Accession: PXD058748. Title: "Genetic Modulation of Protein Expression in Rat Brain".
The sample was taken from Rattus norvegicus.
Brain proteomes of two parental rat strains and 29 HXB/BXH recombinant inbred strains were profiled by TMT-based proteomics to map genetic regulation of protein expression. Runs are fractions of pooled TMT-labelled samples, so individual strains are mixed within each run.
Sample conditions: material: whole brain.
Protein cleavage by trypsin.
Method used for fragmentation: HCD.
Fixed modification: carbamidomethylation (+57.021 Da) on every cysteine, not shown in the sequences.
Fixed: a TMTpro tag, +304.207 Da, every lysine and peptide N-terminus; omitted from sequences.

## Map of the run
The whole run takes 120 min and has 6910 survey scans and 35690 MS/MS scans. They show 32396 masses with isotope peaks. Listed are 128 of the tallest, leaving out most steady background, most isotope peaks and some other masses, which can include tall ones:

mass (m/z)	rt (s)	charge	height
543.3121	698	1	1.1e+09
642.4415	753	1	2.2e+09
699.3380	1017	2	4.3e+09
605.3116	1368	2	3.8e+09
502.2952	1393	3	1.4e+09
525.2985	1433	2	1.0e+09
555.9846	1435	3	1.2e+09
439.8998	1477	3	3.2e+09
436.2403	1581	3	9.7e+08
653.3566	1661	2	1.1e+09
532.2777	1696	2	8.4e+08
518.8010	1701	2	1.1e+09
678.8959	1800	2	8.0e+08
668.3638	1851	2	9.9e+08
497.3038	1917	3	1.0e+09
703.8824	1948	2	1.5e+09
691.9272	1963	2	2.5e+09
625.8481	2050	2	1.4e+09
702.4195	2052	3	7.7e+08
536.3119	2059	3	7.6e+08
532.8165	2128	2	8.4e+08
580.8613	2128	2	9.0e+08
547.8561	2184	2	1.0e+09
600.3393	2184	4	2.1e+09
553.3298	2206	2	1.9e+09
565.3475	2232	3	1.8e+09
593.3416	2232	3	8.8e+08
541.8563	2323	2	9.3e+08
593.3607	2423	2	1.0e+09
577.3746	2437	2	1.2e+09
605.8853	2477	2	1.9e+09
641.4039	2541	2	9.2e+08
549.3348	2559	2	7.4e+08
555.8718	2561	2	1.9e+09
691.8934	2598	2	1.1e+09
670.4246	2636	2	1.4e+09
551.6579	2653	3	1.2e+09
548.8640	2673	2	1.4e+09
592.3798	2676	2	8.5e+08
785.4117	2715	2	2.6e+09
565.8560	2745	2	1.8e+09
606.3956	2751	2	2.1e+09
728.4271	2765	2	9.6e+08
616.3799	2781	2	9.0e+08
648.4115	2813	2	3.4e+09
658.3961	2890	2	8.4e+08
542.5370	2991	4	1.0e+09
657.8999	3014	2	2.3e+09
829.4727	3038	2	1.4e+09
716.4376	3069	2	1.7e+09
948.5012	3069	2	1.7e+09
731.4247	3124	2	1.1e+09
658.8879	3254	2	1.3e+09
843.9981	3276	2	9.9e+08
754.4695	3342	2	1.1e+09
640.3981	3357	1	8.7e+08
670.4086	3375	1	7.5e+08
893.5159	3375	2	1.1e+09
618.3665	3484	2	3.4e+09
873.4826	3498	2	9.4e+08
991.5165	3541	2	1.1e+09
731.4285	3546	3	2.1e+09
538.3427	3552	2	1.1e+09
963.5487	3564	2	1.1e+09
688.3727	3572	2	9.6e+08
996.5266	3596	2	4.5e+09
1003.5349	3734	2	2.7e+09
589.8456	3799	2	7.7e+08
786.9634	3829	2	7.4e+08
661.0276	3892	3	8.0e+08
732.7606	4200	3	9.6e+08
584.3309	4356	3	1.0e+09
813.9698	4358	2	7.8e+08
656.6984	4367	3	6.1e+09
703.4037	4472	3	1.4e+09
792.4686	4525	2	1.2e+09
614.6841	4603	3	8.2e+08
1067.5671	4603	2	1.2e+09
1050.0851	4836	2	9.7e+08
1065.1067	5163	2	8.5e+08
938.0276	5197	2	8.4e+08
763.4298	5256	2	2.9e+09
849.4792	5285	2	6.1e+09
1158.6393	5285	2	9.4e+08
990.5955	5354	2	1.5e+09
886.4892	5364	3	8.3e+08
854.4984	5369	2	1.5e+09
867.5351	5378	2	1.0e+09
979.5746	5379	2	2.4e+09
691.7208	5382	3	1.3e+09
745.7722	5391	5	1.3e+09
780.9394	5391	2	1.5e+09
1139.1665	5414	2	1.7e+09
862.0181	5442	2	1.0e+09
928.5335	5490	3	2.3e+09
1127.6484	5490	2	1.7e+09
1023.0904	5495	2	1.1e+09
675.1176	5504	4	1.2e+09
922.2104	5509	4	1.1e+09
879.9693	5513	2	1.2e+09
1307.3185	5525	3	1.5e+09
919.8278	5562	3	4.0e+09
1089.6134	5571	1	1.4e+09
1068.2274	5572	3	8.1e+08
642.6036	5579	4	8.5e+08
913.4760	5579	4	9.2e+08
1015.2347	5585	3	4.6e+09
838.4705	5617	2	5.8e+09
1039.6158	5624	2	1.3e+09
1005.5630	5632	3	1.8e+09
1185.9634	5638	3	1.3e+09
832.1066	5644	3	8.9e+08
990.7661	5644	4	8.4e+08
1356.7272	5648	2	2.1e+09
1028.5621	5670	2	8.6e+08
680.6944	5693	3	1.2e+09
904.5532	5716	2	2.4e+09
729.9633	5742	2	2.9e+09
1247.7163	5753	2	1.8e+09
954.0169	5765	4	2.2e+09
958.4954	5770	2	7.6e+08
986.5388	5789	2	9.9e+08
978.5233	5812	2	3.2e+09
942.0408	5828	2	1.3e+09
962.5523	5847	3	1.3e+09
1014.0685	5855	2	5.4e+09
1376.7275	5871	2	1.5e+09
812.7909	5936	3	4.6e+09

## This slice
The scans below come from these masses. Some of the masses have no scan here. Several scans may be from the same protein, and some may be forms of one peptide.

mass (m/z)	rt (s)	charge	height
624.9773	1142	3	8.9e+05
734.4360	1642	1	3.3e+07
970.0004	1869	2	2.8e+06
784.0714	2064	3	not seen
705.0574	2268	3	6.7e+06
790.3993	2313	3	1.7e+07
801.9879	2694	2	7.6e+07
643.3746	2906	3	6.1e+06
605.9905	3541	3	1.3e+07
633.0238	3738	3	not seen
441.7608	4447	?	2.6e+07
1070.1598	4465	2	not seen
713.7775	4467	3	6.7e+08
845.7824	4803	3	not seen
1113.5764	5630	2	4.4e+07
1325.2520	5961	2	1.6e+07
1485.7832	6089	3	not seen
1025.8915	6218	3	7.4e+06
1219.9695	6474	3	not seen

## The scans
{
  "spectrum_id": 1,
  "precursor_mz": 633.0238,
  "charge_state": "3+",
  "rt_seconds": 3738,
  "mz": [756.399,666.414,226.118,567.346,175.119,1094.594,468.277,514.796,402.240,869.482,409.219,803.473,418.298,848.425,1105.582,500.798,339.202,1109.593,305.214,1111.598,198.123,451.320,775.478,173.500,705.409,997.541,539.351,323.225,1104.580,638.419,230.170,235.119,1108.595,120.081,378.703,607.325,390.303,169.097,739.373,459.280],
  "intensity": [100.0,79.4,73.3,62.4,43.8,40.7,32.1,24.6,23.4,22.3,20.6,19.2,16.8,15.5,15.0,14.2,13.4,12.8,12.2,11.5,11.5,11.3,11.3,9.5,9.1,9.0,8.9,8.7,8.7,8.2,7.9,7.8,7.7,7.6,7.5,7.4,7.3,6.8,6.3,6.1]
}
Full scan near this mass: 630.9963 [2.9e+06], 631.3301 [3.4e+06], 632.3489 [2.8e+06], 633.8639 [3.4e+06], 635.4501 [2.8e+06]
Peak labels: y7 (756.399); b3 (666.414); internal PQ (226.118); b2 (567.346); y1 (175.119); y10 (1094.594); b1 (468.277); b6++ (514.796); b4++ (402.240); y8 (869.482); b4 (803.473); internal PQI (339.202); cleaved tag (305.214); internal PQ-CO (198.123); a4 (775.478); y9 (997.541); a2 (539.351); a3 (638.419); internal HP (235.119); y7++ (378.703); y11-H2O++ (607.325); internal PA (169.097); y7-NH3 (739.373)
Match: YVVHPQIPALNADR
Conf.: high, 99%
Other possibilities: none
Source protein: Mitochondrial ribosomal protein S30 (Mrps30, A0A8I6AUY4)

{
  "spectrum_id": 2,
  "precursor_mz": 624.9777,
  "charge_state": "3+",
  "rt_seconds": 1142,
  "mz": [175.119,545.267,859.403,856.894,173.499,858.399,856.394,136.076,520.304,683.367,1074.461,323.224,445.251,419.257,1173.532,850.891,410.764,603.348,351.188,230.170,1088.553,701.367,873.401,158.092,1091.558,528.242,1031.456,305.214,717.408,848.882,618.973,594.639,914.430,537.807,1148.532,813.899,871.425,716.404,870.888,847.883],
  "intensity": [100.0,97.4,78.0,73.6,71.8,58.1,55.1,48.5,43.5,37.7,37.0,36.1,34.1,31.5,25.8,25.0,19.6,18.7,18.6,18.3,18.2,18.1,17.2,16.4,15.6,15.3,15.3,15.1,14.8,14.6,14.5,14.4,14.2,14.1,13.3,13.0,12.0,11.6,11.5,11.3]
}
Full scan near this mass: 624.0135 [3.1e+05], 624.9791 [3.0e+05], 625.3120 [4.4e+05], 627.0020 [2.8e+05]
Peak labels: y1 (175.119); y5 (545.267); immonium Y (136.076); b2 (520.304); b3 (683.367); y9-NH3 (1074.461); b1 (419.257); y10-NH3 (1173.532); y6++ (351.188); y6 (701.367); y1-NH3 (158.092); y5-NH3 (528.242); cleaved tag (305.214); prec-H2O+++ (618.973); y8-NH3 (914.430)
Match: NTYVCTERPGSER
Conf.: fairly high, 95%
Other possibilities: none
Source protein: MAP/microtubule affinity-regulating kinase 4 (Mark4, D4A6T9)

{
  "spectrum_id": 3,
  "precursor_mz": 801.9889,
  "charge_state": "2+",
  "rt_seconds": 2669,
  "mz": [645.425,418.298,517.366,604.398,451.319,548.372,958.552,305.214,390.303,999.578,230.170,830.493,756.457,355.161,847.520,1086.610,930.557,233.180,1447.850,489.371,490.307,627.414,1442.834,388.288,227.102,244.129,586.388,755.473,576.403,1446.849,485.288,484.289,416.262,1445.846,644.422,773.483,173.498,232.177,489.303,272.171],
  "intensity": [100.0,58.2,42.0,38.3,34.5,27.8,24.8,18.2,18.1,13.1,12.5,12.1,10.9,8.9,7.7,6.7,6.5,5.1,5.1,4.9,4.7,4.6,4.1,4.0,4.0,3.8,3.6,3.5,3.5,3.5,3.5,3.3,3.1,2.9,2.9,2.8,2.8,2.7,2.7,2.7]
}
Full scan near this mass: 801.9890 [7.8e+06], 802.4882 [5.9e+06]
Peak labels: y3 (645.425); b1 (418.298); b2 (517.366); b3 (604.398); y1 (451.319); y2 (548.372); b6 (958.552); cleaved tag (305.214); a1 (390.303); y6 (999.578); b5 (830.493); y4-NH3 (756.457); internal PEQ (355.161); y7 (1086.610); a6 (930.557); a2 (489.371); y3-H2O (627.414); internal PE (227.102); b3-H2O (586.388); y4-H2O (755.473); a3 (576.403); y4 (773.483)
Match: LVSPEQPPK
Conf.: high, 99%
Other possibilities: none
Source protein: Erythrocyte membrane protein band 4.1-like 2 (Epb41l2, A0A0G2K162)

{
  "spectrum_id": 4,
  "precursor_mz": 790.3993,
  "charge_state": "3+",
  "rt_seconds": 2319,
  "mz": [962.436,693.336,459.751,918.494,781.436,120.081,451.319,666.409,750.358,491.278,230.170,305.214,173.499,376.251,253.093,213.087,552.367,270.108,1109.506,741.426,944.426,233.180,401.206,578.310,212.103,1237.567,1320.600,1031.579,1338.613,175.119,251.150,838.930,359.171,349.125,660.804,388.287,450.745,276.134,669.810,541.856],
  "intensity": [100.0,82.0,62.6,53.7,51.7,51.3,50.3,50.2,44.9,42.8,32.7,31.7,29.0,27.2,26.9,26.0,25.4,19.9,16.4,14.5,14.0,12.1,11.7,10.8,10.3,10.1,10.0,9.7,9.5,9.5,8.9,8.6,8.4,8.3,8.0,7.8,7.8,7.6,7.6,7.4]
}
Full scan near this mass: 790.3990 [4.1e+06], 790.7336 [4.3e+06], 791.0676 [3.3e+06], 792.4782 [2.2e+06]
Peak labels: b7 (962.436); b4 (693.336); y5++ (459.751); y5 (918.494); y4 (781.436); immonium F (120.081); y1 (451.319); y3 (666.409); b5 (750.358); b2 (491.278); cleaved tag (305.214); b1 (376.251); internal HD (253.093); internal PD (213.087); y2 (552.367); internal DGP (270.108); b8 (1109.506); b7-H2O (944.426); b3 (578.310); b9 (1237.567); b10-H2O (1320.600); y6 (1031.579); b10 (1338.613); internal IH (251.150); y12++ (838.930); y5-H2O++ (450.745); internal FQ (276.134)
Match: ADSDGPDFQTIHDNTK
Conf.: high, 99%
Other possibilities: none
Source protein: Vacuolar protein sorting 13 homolog C (Vps13c, A0A8I5ZMR7)

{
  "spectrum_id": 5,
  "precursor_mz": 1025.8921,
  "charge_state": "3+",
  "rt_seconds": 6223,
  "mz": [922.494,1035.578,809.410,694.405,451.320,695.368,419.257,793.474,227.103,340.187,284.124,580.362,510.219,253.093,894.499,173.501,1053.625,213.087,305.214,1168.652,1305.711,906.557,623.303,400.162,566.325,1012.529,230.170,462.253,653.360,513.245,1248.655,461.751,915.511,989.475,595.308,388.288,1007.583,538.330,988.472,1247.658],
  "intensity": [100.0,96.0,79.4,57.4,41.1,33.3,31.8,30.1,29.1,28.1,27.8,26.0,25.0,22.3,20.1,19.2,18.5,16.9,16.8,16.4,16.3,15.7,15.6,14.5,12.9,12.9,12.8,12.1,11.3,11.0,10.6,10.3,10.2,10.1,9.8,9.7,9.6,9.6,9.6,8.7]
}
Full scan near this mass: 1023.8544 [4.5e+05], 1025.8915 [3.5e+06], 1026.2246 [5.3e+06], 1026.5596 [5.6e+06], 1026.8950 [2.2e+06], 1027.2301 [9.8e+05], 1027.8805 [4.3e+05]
Peak labels: b5 (922.494); b6 (1035.578); b4 (809.410); y3 (694.405); y1 (451.320); b3 (695.368); b1 (419.257); y4 (793.474); internal PE (227.103); internal PEL (340.187); internal PDA (284.124); y2 (580.362); internal PDAPE (510.219); internal HD (253.093); a5 (894.499); y6 (1053.625); internal PD (213.087); cleaved tag (305.214); y7 (1168.652); y8 (1305.711); y5 (906.557); internal PDAPEL (623.303); internal HDF (400.162); b2 (566.325); y15-NH3++ (1012.529); y8++ (653.360); internal IHDF (513.245); b19++ (1248.655); a6 (1007.583); a2 (538.330); b8 (1247.658)
Match: NFENLIPDAPELIHDFLVNEK
Conf.: high, 99%
Other possibilities: none
Source protein: Coatomer subunit beta (Copb1, P23514)

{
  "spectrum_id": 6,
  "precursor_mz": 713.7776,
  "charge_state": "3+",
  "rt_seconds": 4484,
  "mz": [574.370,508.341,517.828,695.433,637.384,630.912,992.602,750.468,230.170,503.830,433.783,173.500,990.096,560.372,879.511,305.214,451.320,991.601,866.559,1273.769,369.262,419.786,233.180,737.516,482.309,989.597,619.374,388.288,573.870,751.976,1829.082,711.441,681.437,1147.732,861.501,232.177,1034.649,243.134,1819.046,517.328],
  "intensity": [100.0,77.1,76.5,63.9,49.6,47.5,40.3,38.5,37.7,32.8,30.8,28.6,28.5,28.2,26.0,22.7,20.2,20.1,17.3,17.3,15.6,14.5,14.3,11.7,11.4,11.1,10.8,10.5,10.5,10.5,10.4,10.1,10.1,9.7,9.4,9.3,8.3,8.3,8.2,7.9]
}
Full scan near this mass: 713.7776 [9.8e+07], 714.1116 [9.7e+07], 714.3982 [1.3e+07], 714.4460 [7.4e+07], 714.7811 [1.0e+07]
Peak labels: b5++ (574.370); y2 (508.341); b4++ (517.828); b7++ (695.433); y3 (637.384); b6++ (630.912); y6 (992.602); y4 (750.468); b2++ (433.783); y5 (879.511); cleaved tag (305.214); y1 (451.320); b2 (866.559); y9 (1273.769); b1++ (369.262); b1 (737.516); b3++ (482.309); y3-H2O (619.374); b8++ (751.976); b5 (1147.732); y5-H2O (861.501); b4 (1034.649); internal LE (243.134)
Match: KEPALLELEGK
Conf.: high, 99%
Other possibilities: none
Source protein: Adenylyl cyclase-associated protein 1 (Cap1, Q08163)

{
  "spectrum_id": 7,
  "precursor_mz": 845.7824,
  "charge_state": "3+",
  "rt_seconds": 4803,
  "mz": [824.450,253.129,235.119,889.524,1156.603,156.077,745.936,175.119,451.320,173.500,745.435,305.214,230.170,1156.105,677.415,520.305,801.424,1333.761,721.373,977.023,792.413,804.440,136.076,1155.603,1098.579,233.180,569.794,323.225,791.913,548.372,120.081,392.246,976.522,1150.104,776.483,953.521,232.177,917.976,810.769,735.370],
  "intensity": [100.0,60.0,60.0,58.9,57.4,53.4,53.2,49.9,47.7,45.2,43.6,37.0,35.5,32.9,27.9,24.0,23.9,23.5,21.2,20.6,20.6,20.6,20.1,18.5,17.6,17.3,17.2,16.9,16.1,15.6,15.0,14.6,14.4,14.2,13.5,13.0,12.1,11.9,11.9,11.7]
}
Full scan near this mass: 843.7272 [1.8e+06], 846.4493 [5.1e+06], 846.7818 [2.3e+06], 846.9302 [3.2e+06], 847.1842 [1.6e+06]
Peak labels: prec-CH4SO+++ (824.450); y9-CH4SO (889.524); y1 (175.119); cleaved tag (305.214); b2 (520.305); y13-CH4SO (1333.761); b11++ 13C (792.413); immonium Y (136.076); b7++ (569.794); b11++ (791.913); immonium F (120.081); b1 (392.246); y9 (953.521); b10++ (735.370)
Match: SQPSYDRPSFLPPGPGLM(+15.99)LR
Conf.: fairly high, 90%
Other possibilities: none
Source protein: SH3 and multiple ankyrin repeat domains protein 1 (Shank1, Q9WV48)

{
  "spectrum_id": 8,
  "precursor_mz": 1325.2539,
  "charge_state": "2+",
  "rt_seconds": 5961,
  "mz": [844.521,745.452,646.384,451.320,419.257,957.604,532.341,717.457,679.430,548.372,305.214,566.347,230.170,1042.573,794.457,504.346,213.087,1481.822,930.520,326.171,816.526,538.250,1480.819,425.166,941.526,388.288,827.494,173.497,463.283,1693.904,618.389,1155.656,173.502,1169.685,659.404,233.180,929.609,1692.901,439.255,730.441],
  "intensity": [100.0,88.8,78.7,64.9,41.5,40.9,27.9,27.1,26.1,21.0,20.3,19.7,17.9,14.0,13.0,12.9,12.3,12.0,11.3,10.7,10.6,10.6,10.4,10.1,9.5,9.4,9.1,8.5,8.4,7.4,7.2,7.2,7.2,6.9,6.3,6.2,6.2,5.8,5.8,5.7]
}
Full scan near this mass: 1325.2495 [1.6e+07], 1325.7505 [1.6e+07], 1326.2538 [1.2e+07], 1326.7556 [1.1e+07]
Peak labels: b5 (844.521); b4 (745.452); b3 (646.384); y1 (451.320); b1 (419.257); b6 (957.604); b2 (532.341); a4 (717.457); y3 (679.430); cleaved tag (305.214); y2 (566.347); y6 (1042.573); y4 (794.457); a2 (504.346); internal PD (213.087); y10 13C (1481.822); internal IPD (326.171); a5 (816.526); internal PDPDI (538.250); y10 (1480.819); internal PDPD (425.166); y5 (941.526); b5-NH3 (827.494); y12 13C (1693.904); a3 (618.389); y7 (1155.656); b8 (1169.685); a6 (929.609); y12 (1692.901); internal PDIL (439.255)
Match: NLNVVIPDPDILTFDLDK
Conf.: high, 99%
Other possibilities: none
Source protein: Protein phosphatase 1L (Ppm1l, A6J5N2)

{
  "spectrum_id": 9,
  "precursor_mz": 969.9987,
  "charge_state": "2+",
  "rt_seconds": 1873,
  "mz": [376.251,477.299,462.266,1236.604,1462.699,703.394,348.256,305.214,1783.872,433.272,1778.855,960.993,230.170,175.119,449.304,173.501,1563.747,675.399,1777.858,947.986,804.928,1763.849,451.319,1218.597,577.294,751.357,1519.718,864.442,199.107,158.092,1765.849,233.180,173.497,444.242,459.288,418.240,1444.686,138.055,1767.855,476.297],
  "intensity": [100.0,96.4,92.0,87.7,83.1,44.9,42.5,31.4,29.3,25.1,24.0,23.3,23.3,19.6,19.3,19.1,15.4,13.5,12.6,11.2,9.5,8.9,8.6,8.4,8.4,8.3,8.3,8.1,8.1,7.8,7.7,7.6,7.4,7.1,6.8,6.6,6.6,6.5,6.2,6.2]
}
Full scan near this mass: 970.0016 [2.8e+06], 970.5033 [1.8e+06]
Peak labels: b1 (376.251); b2 (477.299); y4 (462.266); y12 (1236.604); y14 (1462.699); b4 (703.394); a1 (348.256); cleaved tag (305.214); prec-H2O++ (960.993); y1 (175.119); a2 (449.304); y15 (1563.747); a4 (675.399); y12-H2O (1218.597); y5 (577.294); y7 (751.357); y8 (864.442); internal TP (199.107); y1-NH3 (158.092); b2-H2O (459.288); y14-H2O (1444.686)
Match: ATPEPSSTLSSDTVSR
Conf.: high, 99%
Other possibilities: none
Source protein: Coronin-1A (Coro1a, Q91ZN1)

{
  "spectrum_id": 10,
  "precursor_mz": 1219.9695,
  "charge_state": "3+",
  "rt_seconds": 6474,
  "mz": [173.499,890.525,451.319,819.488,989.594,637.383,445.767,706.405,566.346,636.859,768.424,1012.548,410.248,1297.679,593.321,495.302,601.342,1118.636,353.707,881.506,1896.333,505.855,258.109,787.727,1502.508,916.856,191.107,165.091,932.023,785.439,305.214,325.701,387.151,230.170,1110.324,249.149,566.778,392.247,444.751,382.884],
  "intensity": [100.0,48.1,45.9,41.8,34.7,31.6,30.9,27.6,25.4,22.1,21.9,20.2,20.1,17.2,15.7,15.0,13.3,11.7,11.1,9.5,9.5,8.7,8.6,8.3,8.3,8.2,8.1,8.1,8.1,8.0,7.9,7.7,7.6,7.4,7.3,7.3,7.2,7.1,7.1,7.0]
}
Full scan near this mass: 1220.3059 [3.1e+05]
Peak labels: b6 (890.525); y1 (451.319); b5 (819.488); b7 (989.594); y3 (637.383); b4 (706.405); y2 (566.346); y4 (768.424); y6 (1012.548); y9 (1297.679); b3 (593.321); b8 (1118.636); y5 (881.506); internal EQ (258.109); cleaved tag (305.214); internal EEQ (387.151); b1 (392.247)
Match: SSNLLAVETASLEEQLQGWGEVMLMADK
Conf.: high, 99%
Other possibilities: none
Source protein: ADP-ribosylation-like factor 6-interacting protein (Arl6ip1, F7EPD6)

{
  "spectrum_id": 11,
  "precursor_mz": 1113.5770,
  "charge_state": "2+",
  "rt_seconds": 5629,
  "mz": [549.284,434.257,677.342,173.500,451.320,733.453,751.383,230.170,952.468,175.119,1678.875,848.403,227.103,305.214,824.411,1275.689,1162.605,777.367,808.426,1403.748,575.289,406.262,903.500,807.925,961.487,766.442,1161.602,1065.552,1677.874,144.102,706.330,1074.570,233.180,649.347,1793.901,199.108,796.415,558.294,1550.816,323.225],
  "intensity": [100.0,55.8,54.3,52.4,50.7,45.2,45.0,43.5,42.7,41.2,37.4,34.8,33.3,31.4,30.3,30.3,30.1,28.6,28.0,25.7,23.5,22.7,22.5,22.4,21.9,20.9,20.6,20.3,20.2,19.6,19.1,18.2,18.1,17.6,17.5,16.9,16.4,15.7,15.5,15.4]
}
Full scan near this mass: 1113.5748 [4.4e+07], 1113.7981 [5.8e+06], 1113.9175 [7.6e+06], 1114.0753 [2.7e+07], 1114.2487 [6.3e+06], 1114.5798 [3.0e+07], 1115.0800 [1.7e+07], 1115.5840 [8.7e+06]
Peak labels: b2 (549.284); b1 (434.257); b3 (677.342); b5 (952.468); y1 (175.119); y15 13C (1678.875); y8 (848.403); cleaved tag (305.214); b4 (824.411); y7 (777.367); y5 (575.289); a1 (406.262); y9 (961.487); y11 (1161.602); b6 (1065.552); y15 (1677.874); y6 (706.330); y10 (1074.570); a3 (649.347); a4 (796.415)
Match: EDQFQLSLLAAMGNTQR
Conf.: high, 99%
Other possibilities: none
Source protein: Coatomer subunit beta (Copb1, P23514)

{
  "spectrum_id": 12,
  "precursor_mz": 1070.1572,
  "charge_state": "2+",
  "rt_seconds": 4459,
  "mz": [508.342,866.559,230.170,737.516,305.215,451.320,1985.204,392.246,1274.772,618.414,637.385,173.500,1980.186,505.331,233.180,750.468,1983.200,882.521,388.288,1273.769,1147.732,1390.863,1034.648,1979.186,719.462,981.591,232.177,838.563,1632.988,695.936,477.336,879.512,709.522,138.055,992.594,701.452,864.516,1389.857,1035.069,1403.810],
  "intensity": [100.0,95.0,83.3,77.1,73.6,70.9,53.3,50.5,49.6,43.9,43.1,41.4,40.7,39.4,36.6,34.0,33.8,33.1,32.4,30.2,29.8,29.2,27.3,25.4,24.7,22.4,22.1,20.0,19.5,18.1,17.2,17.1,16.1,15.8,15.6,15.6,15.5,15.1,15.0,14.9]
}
Same neutral mass as scan 6, at another charge and at about the same time. The peaks in common include that scan's b5, y1, y2, y3, y4, y5, y6 and y9.
Peak labels: y2 (508.342); b2 (866.559); b1 (737.516); cleaved tag (305.215); y1 (451.320); y3 (637.385); y4 (750.468); y9 (1273.769); b5 (1147.732); b4 (1034.648); a2 (838.563); y5 (879.512); a1 (709.522); y6 (992.594); b7 (1389.857)
Match: KEPALLELEGK
Conf.: fairly high, 90%
Other possibilities: none
Source protein: Adenylyl cyclase-associated protein 1 (Cap1, Q08163)

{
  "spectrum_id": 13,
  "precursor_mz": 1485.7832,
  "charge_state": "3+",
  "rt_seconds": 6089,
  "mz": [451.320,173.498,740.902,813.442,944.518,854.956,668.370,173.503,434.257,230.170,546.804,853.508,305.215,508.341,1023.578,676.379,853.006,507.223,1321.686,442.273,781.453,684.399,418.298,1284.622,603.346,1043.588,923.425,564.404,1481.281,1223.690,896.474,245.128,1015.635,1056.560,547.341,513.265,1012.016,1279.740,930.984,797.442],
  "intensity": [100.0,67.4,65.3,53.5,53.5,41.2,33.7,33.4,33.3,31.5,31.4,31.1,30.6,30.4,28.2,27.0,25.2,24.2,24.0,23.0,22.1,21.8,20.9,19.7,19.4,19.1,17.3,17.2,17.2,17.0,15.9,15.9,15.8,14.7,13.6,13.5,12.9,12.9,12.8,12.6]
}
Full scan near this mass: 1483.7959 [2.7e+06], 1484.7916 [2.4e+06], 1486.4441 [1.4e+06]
Peak labels: y1 (451.320); b10++ (740.902); b4 (813.442); y5 (944.518); b12++ (854.956); y3 (668.370); b7-H2O++ (546.804); cleaved tag (305.215); y2 (508.341); b6 (1023.578); b9++ (676.379); internal PFFD (507.223); b1 (442.273); y4 (781.453); b3 (684.399); b8-H2O++ (603.346); y6 (1043.588); b8 (1223.690); b13-H2O++ (896.474); internal PF (245.128); b16-H2O++ (1012.016); b11++ (797.442)
Match: HLEEPLSLQELDTSSGVLLPFFDPDTNIVYLCGK
Conf.: fairly high, 90%
Other possibilities: none
Source protein: Coronin-1A (Coro1a, Q91ZN1)

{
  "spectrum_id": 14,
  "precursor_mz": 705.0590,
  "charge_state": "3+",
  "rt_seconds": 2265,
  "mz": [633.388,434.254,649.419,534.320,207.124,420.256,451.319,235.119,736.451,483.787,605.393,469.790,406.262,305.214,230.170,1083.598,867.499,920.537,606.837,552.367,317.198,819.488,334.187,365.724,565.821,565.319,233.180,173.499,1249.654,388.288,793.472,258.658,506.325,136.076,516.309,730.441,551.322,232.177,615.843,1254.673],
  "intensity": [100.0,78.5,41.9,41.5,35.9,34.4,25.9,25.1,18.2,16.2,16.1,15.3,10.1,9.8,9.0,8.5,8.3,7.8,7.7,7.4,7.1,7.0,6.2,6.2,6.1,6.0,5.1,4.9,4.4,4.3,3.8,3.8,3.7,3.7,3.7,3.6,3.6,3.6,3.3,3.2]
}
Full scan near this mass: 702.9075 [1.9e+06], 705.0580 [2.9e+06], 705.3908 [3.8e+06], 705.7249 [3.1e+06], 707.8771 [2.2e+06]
Peak labels: b3 (633.388); b5++ (434.254); y3 (649.419); b2 (534.320); internal PH-CO (207.124); y1 (451.319); internal PH (235.119); y4 (736.451); b6++ (483.787); a3 (605.393); b1 (406.262); cleaved tag (305.214); y7-CH4SO (1083.598); b5 (867.499); y6-CH4SO (920.537); b8-H2O++ (606.837); y2 (552.367); y5-CH4SO (819.488); internal VPH (334.187); b7++ 13C (565.821); b7++ (565.319); a2 (506.325); immonium Y (136.076); b2-H2O (516.309); b4 (730.441); b8++ (615.843)
Match: TQVPHVYTM(+15.99)SPTK
Conf.: high, 99%
Other possibilities: none
Source protein: Ig gamma-1 chain C region (P20759)

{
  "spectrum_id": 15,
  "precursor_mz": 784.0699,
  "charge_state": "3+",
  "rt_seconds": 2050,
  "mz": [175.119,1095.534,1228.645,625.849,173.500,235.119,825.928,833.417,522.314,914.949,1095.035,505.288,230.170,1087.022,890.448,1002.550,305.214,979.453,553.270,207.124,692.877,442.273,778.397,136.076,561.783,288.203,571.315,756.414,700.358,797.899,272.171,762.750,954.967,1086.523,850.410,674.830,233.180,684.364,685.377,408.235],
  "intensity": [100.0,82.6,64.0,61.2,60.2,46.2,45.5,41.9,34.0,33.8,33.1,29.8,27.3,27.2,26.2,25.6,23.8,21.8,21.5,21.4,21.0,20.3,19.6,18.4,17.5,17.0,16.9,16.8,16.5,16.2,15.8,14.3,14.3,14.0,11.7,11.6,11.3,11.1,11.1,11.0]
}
Peak labels: y1 (175.119); y10 (1228.645); internal PH (235.119); y13++ (825.928); b11++ (833.417); y4 (522.314); b12++ (914.949); y4-NH3 (505.288); y14++ (890.448); y8 (1002.550); cleaved tag (305.214); b6-NH3++ (553.270); internal PH-CO (207.124); y11++ (692.877); b1 (442.273); prec-NH3+++ (778.397); immonium Y (136.076); b6++ (561.783); y2 (288.203); b2 (571.315); y6 (756.414); b3 (700.358); b10++ (797.899); y15++ (954.967); b8++ (674.830); y11-NH3++ (684.364); y5 (685.377); y3-NH3 (408.235)
Match: HEEHERPEFVAYPHLR
Conf.: high, 99%
Other possibilities: none
Source protein: Cytochrome c oxidase subunit 6A1, mitochondrial (Cox6a1, P10818)

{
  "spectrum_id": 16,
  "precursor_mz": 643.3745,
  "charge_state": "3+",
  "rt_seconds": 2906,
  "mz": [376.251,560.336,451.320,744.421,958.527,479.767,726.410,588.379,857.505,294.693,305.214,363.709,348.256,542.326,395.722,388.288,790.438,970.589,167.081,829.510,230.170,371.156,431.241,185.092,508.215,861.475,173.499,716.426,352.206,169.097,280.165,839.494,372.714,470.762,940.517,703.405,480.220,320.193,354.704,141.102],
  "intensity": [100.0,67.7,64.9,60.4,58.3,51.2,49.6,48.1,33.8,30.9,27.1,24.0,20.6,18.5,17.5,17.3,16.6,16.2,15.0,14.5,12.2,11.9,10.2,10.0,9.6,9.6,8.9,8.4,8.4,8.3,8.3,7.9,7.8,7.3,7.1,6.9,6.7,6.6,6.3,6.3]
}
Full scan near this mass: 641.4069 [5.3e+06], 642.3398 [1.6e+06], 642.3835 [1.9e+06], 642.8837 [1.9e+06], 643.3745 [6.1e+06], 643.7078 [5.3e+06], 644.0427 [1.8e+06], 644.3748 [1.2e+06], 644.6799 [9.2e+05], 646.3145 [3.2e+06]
Peak labels: b1 (376.251); b3 (560.336); y1 (451.320); b5 (744.421); y6 (958.527); y6++ (479.767); b5-H2O (726.410); y2 (588.379); b6 (857.505); y2++ (294.693); cleaved tag (305.214); a1 (348.256); b3-H2O (542.326); y4++ (395.722); y4 (790.438); b7 (970.589); internal PS-H2O (167.081); a6 (829.510); internal PASD (371.156); y5++ (431.241); internal PS (185.092); internal PASDH (508.215); y5 (861.475); a5 (716.426); y3++ (352.206); internal PA (169.097); b6-H2O (839.494); y6-H2O++ (470.762); y6-H2O (940.517); y3 (703.405); internal PA-CO (141.102)
Match: APSPSLLPASDHK
Conf.: high, 99%
Other possibilities: none
Source protein: SH3 and multiple ankyrin repeat domains protein 1 (Shank1, Q9WV48)

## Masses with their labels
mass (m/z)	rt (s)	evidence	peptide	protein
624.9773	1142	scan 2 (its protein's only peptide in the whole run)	NTYVCTERPGSER	Mark4 (rests on one peptide)
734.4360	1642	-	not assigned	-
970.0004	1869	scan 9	ATPEPSSTLSSDTVSR	Coro1a
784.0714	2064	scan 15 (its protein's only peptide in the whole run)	HEEHERPEFVAYPHLR	Cox6a1 (rests on one peptide)
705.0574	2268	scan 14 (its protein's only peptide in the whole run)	TQVPHVYTM(+15.99)SPTK	Ig gamma-1 chain C region (P20759) (rests on one peptide)
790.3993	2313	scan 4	ADSDGPDFQTIHDNTK	Vps13c
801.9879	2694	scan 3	LVSPEQPPK	Epb41l2
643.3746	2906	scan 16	APSPSLLPASDHK	Shank1
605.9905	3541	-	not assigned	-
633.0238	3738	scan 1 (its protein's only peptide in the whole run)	YVVHPQIPALNADR	Mrps30 (rests on one peptide)
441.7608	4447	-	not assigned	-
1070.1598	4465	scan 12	KEPALLELEGK	Cap1
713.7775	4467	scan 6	KEPALLELEGK	Cap1
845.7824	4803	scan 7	SQPSYDRPSFLPPGPGLM(+15.99)LR	Shank1
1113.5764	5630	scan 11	EDQFQLSLLAAMGNTQR	Copb1
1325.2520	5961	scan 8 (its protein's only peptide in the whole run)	NLNVVIPDPDILTFDLDK	Ppm1l (rests on one peptide)
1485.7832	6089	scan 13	HLEEPLSLQELDTSSGVLLPFFDPDTNIVYLCGK	Coro1a
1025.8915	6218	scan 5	NFENLIPDAPELIHDFLVNEK	Copb1
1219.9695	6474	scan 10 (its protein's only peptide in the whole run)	SSNLLAVETASLEEQLQGWGEVMLMADK	Arl6ip1 (rests on one peptide)

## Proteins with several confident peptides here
- Scans 5 and 11: 2 peptides of Coatomer subunit beta (Copb1, P23514). These scans cover residues 165-185 and 686-702 of its 953 residues.
- Scans 7 and 16: 2 peptides of SH3 and multiple ankyrin repeat domains protein 1 (Shank1, Q9WV48). These scans cover residues 876-895 and 2004-2016 of its 2167 residues.
- Scans 9 and 13: 2 peptides of Coronin-1A (Coro1a, Q91ZN1). These scans cover residues 254-287 and 417-432 of its 461 residues.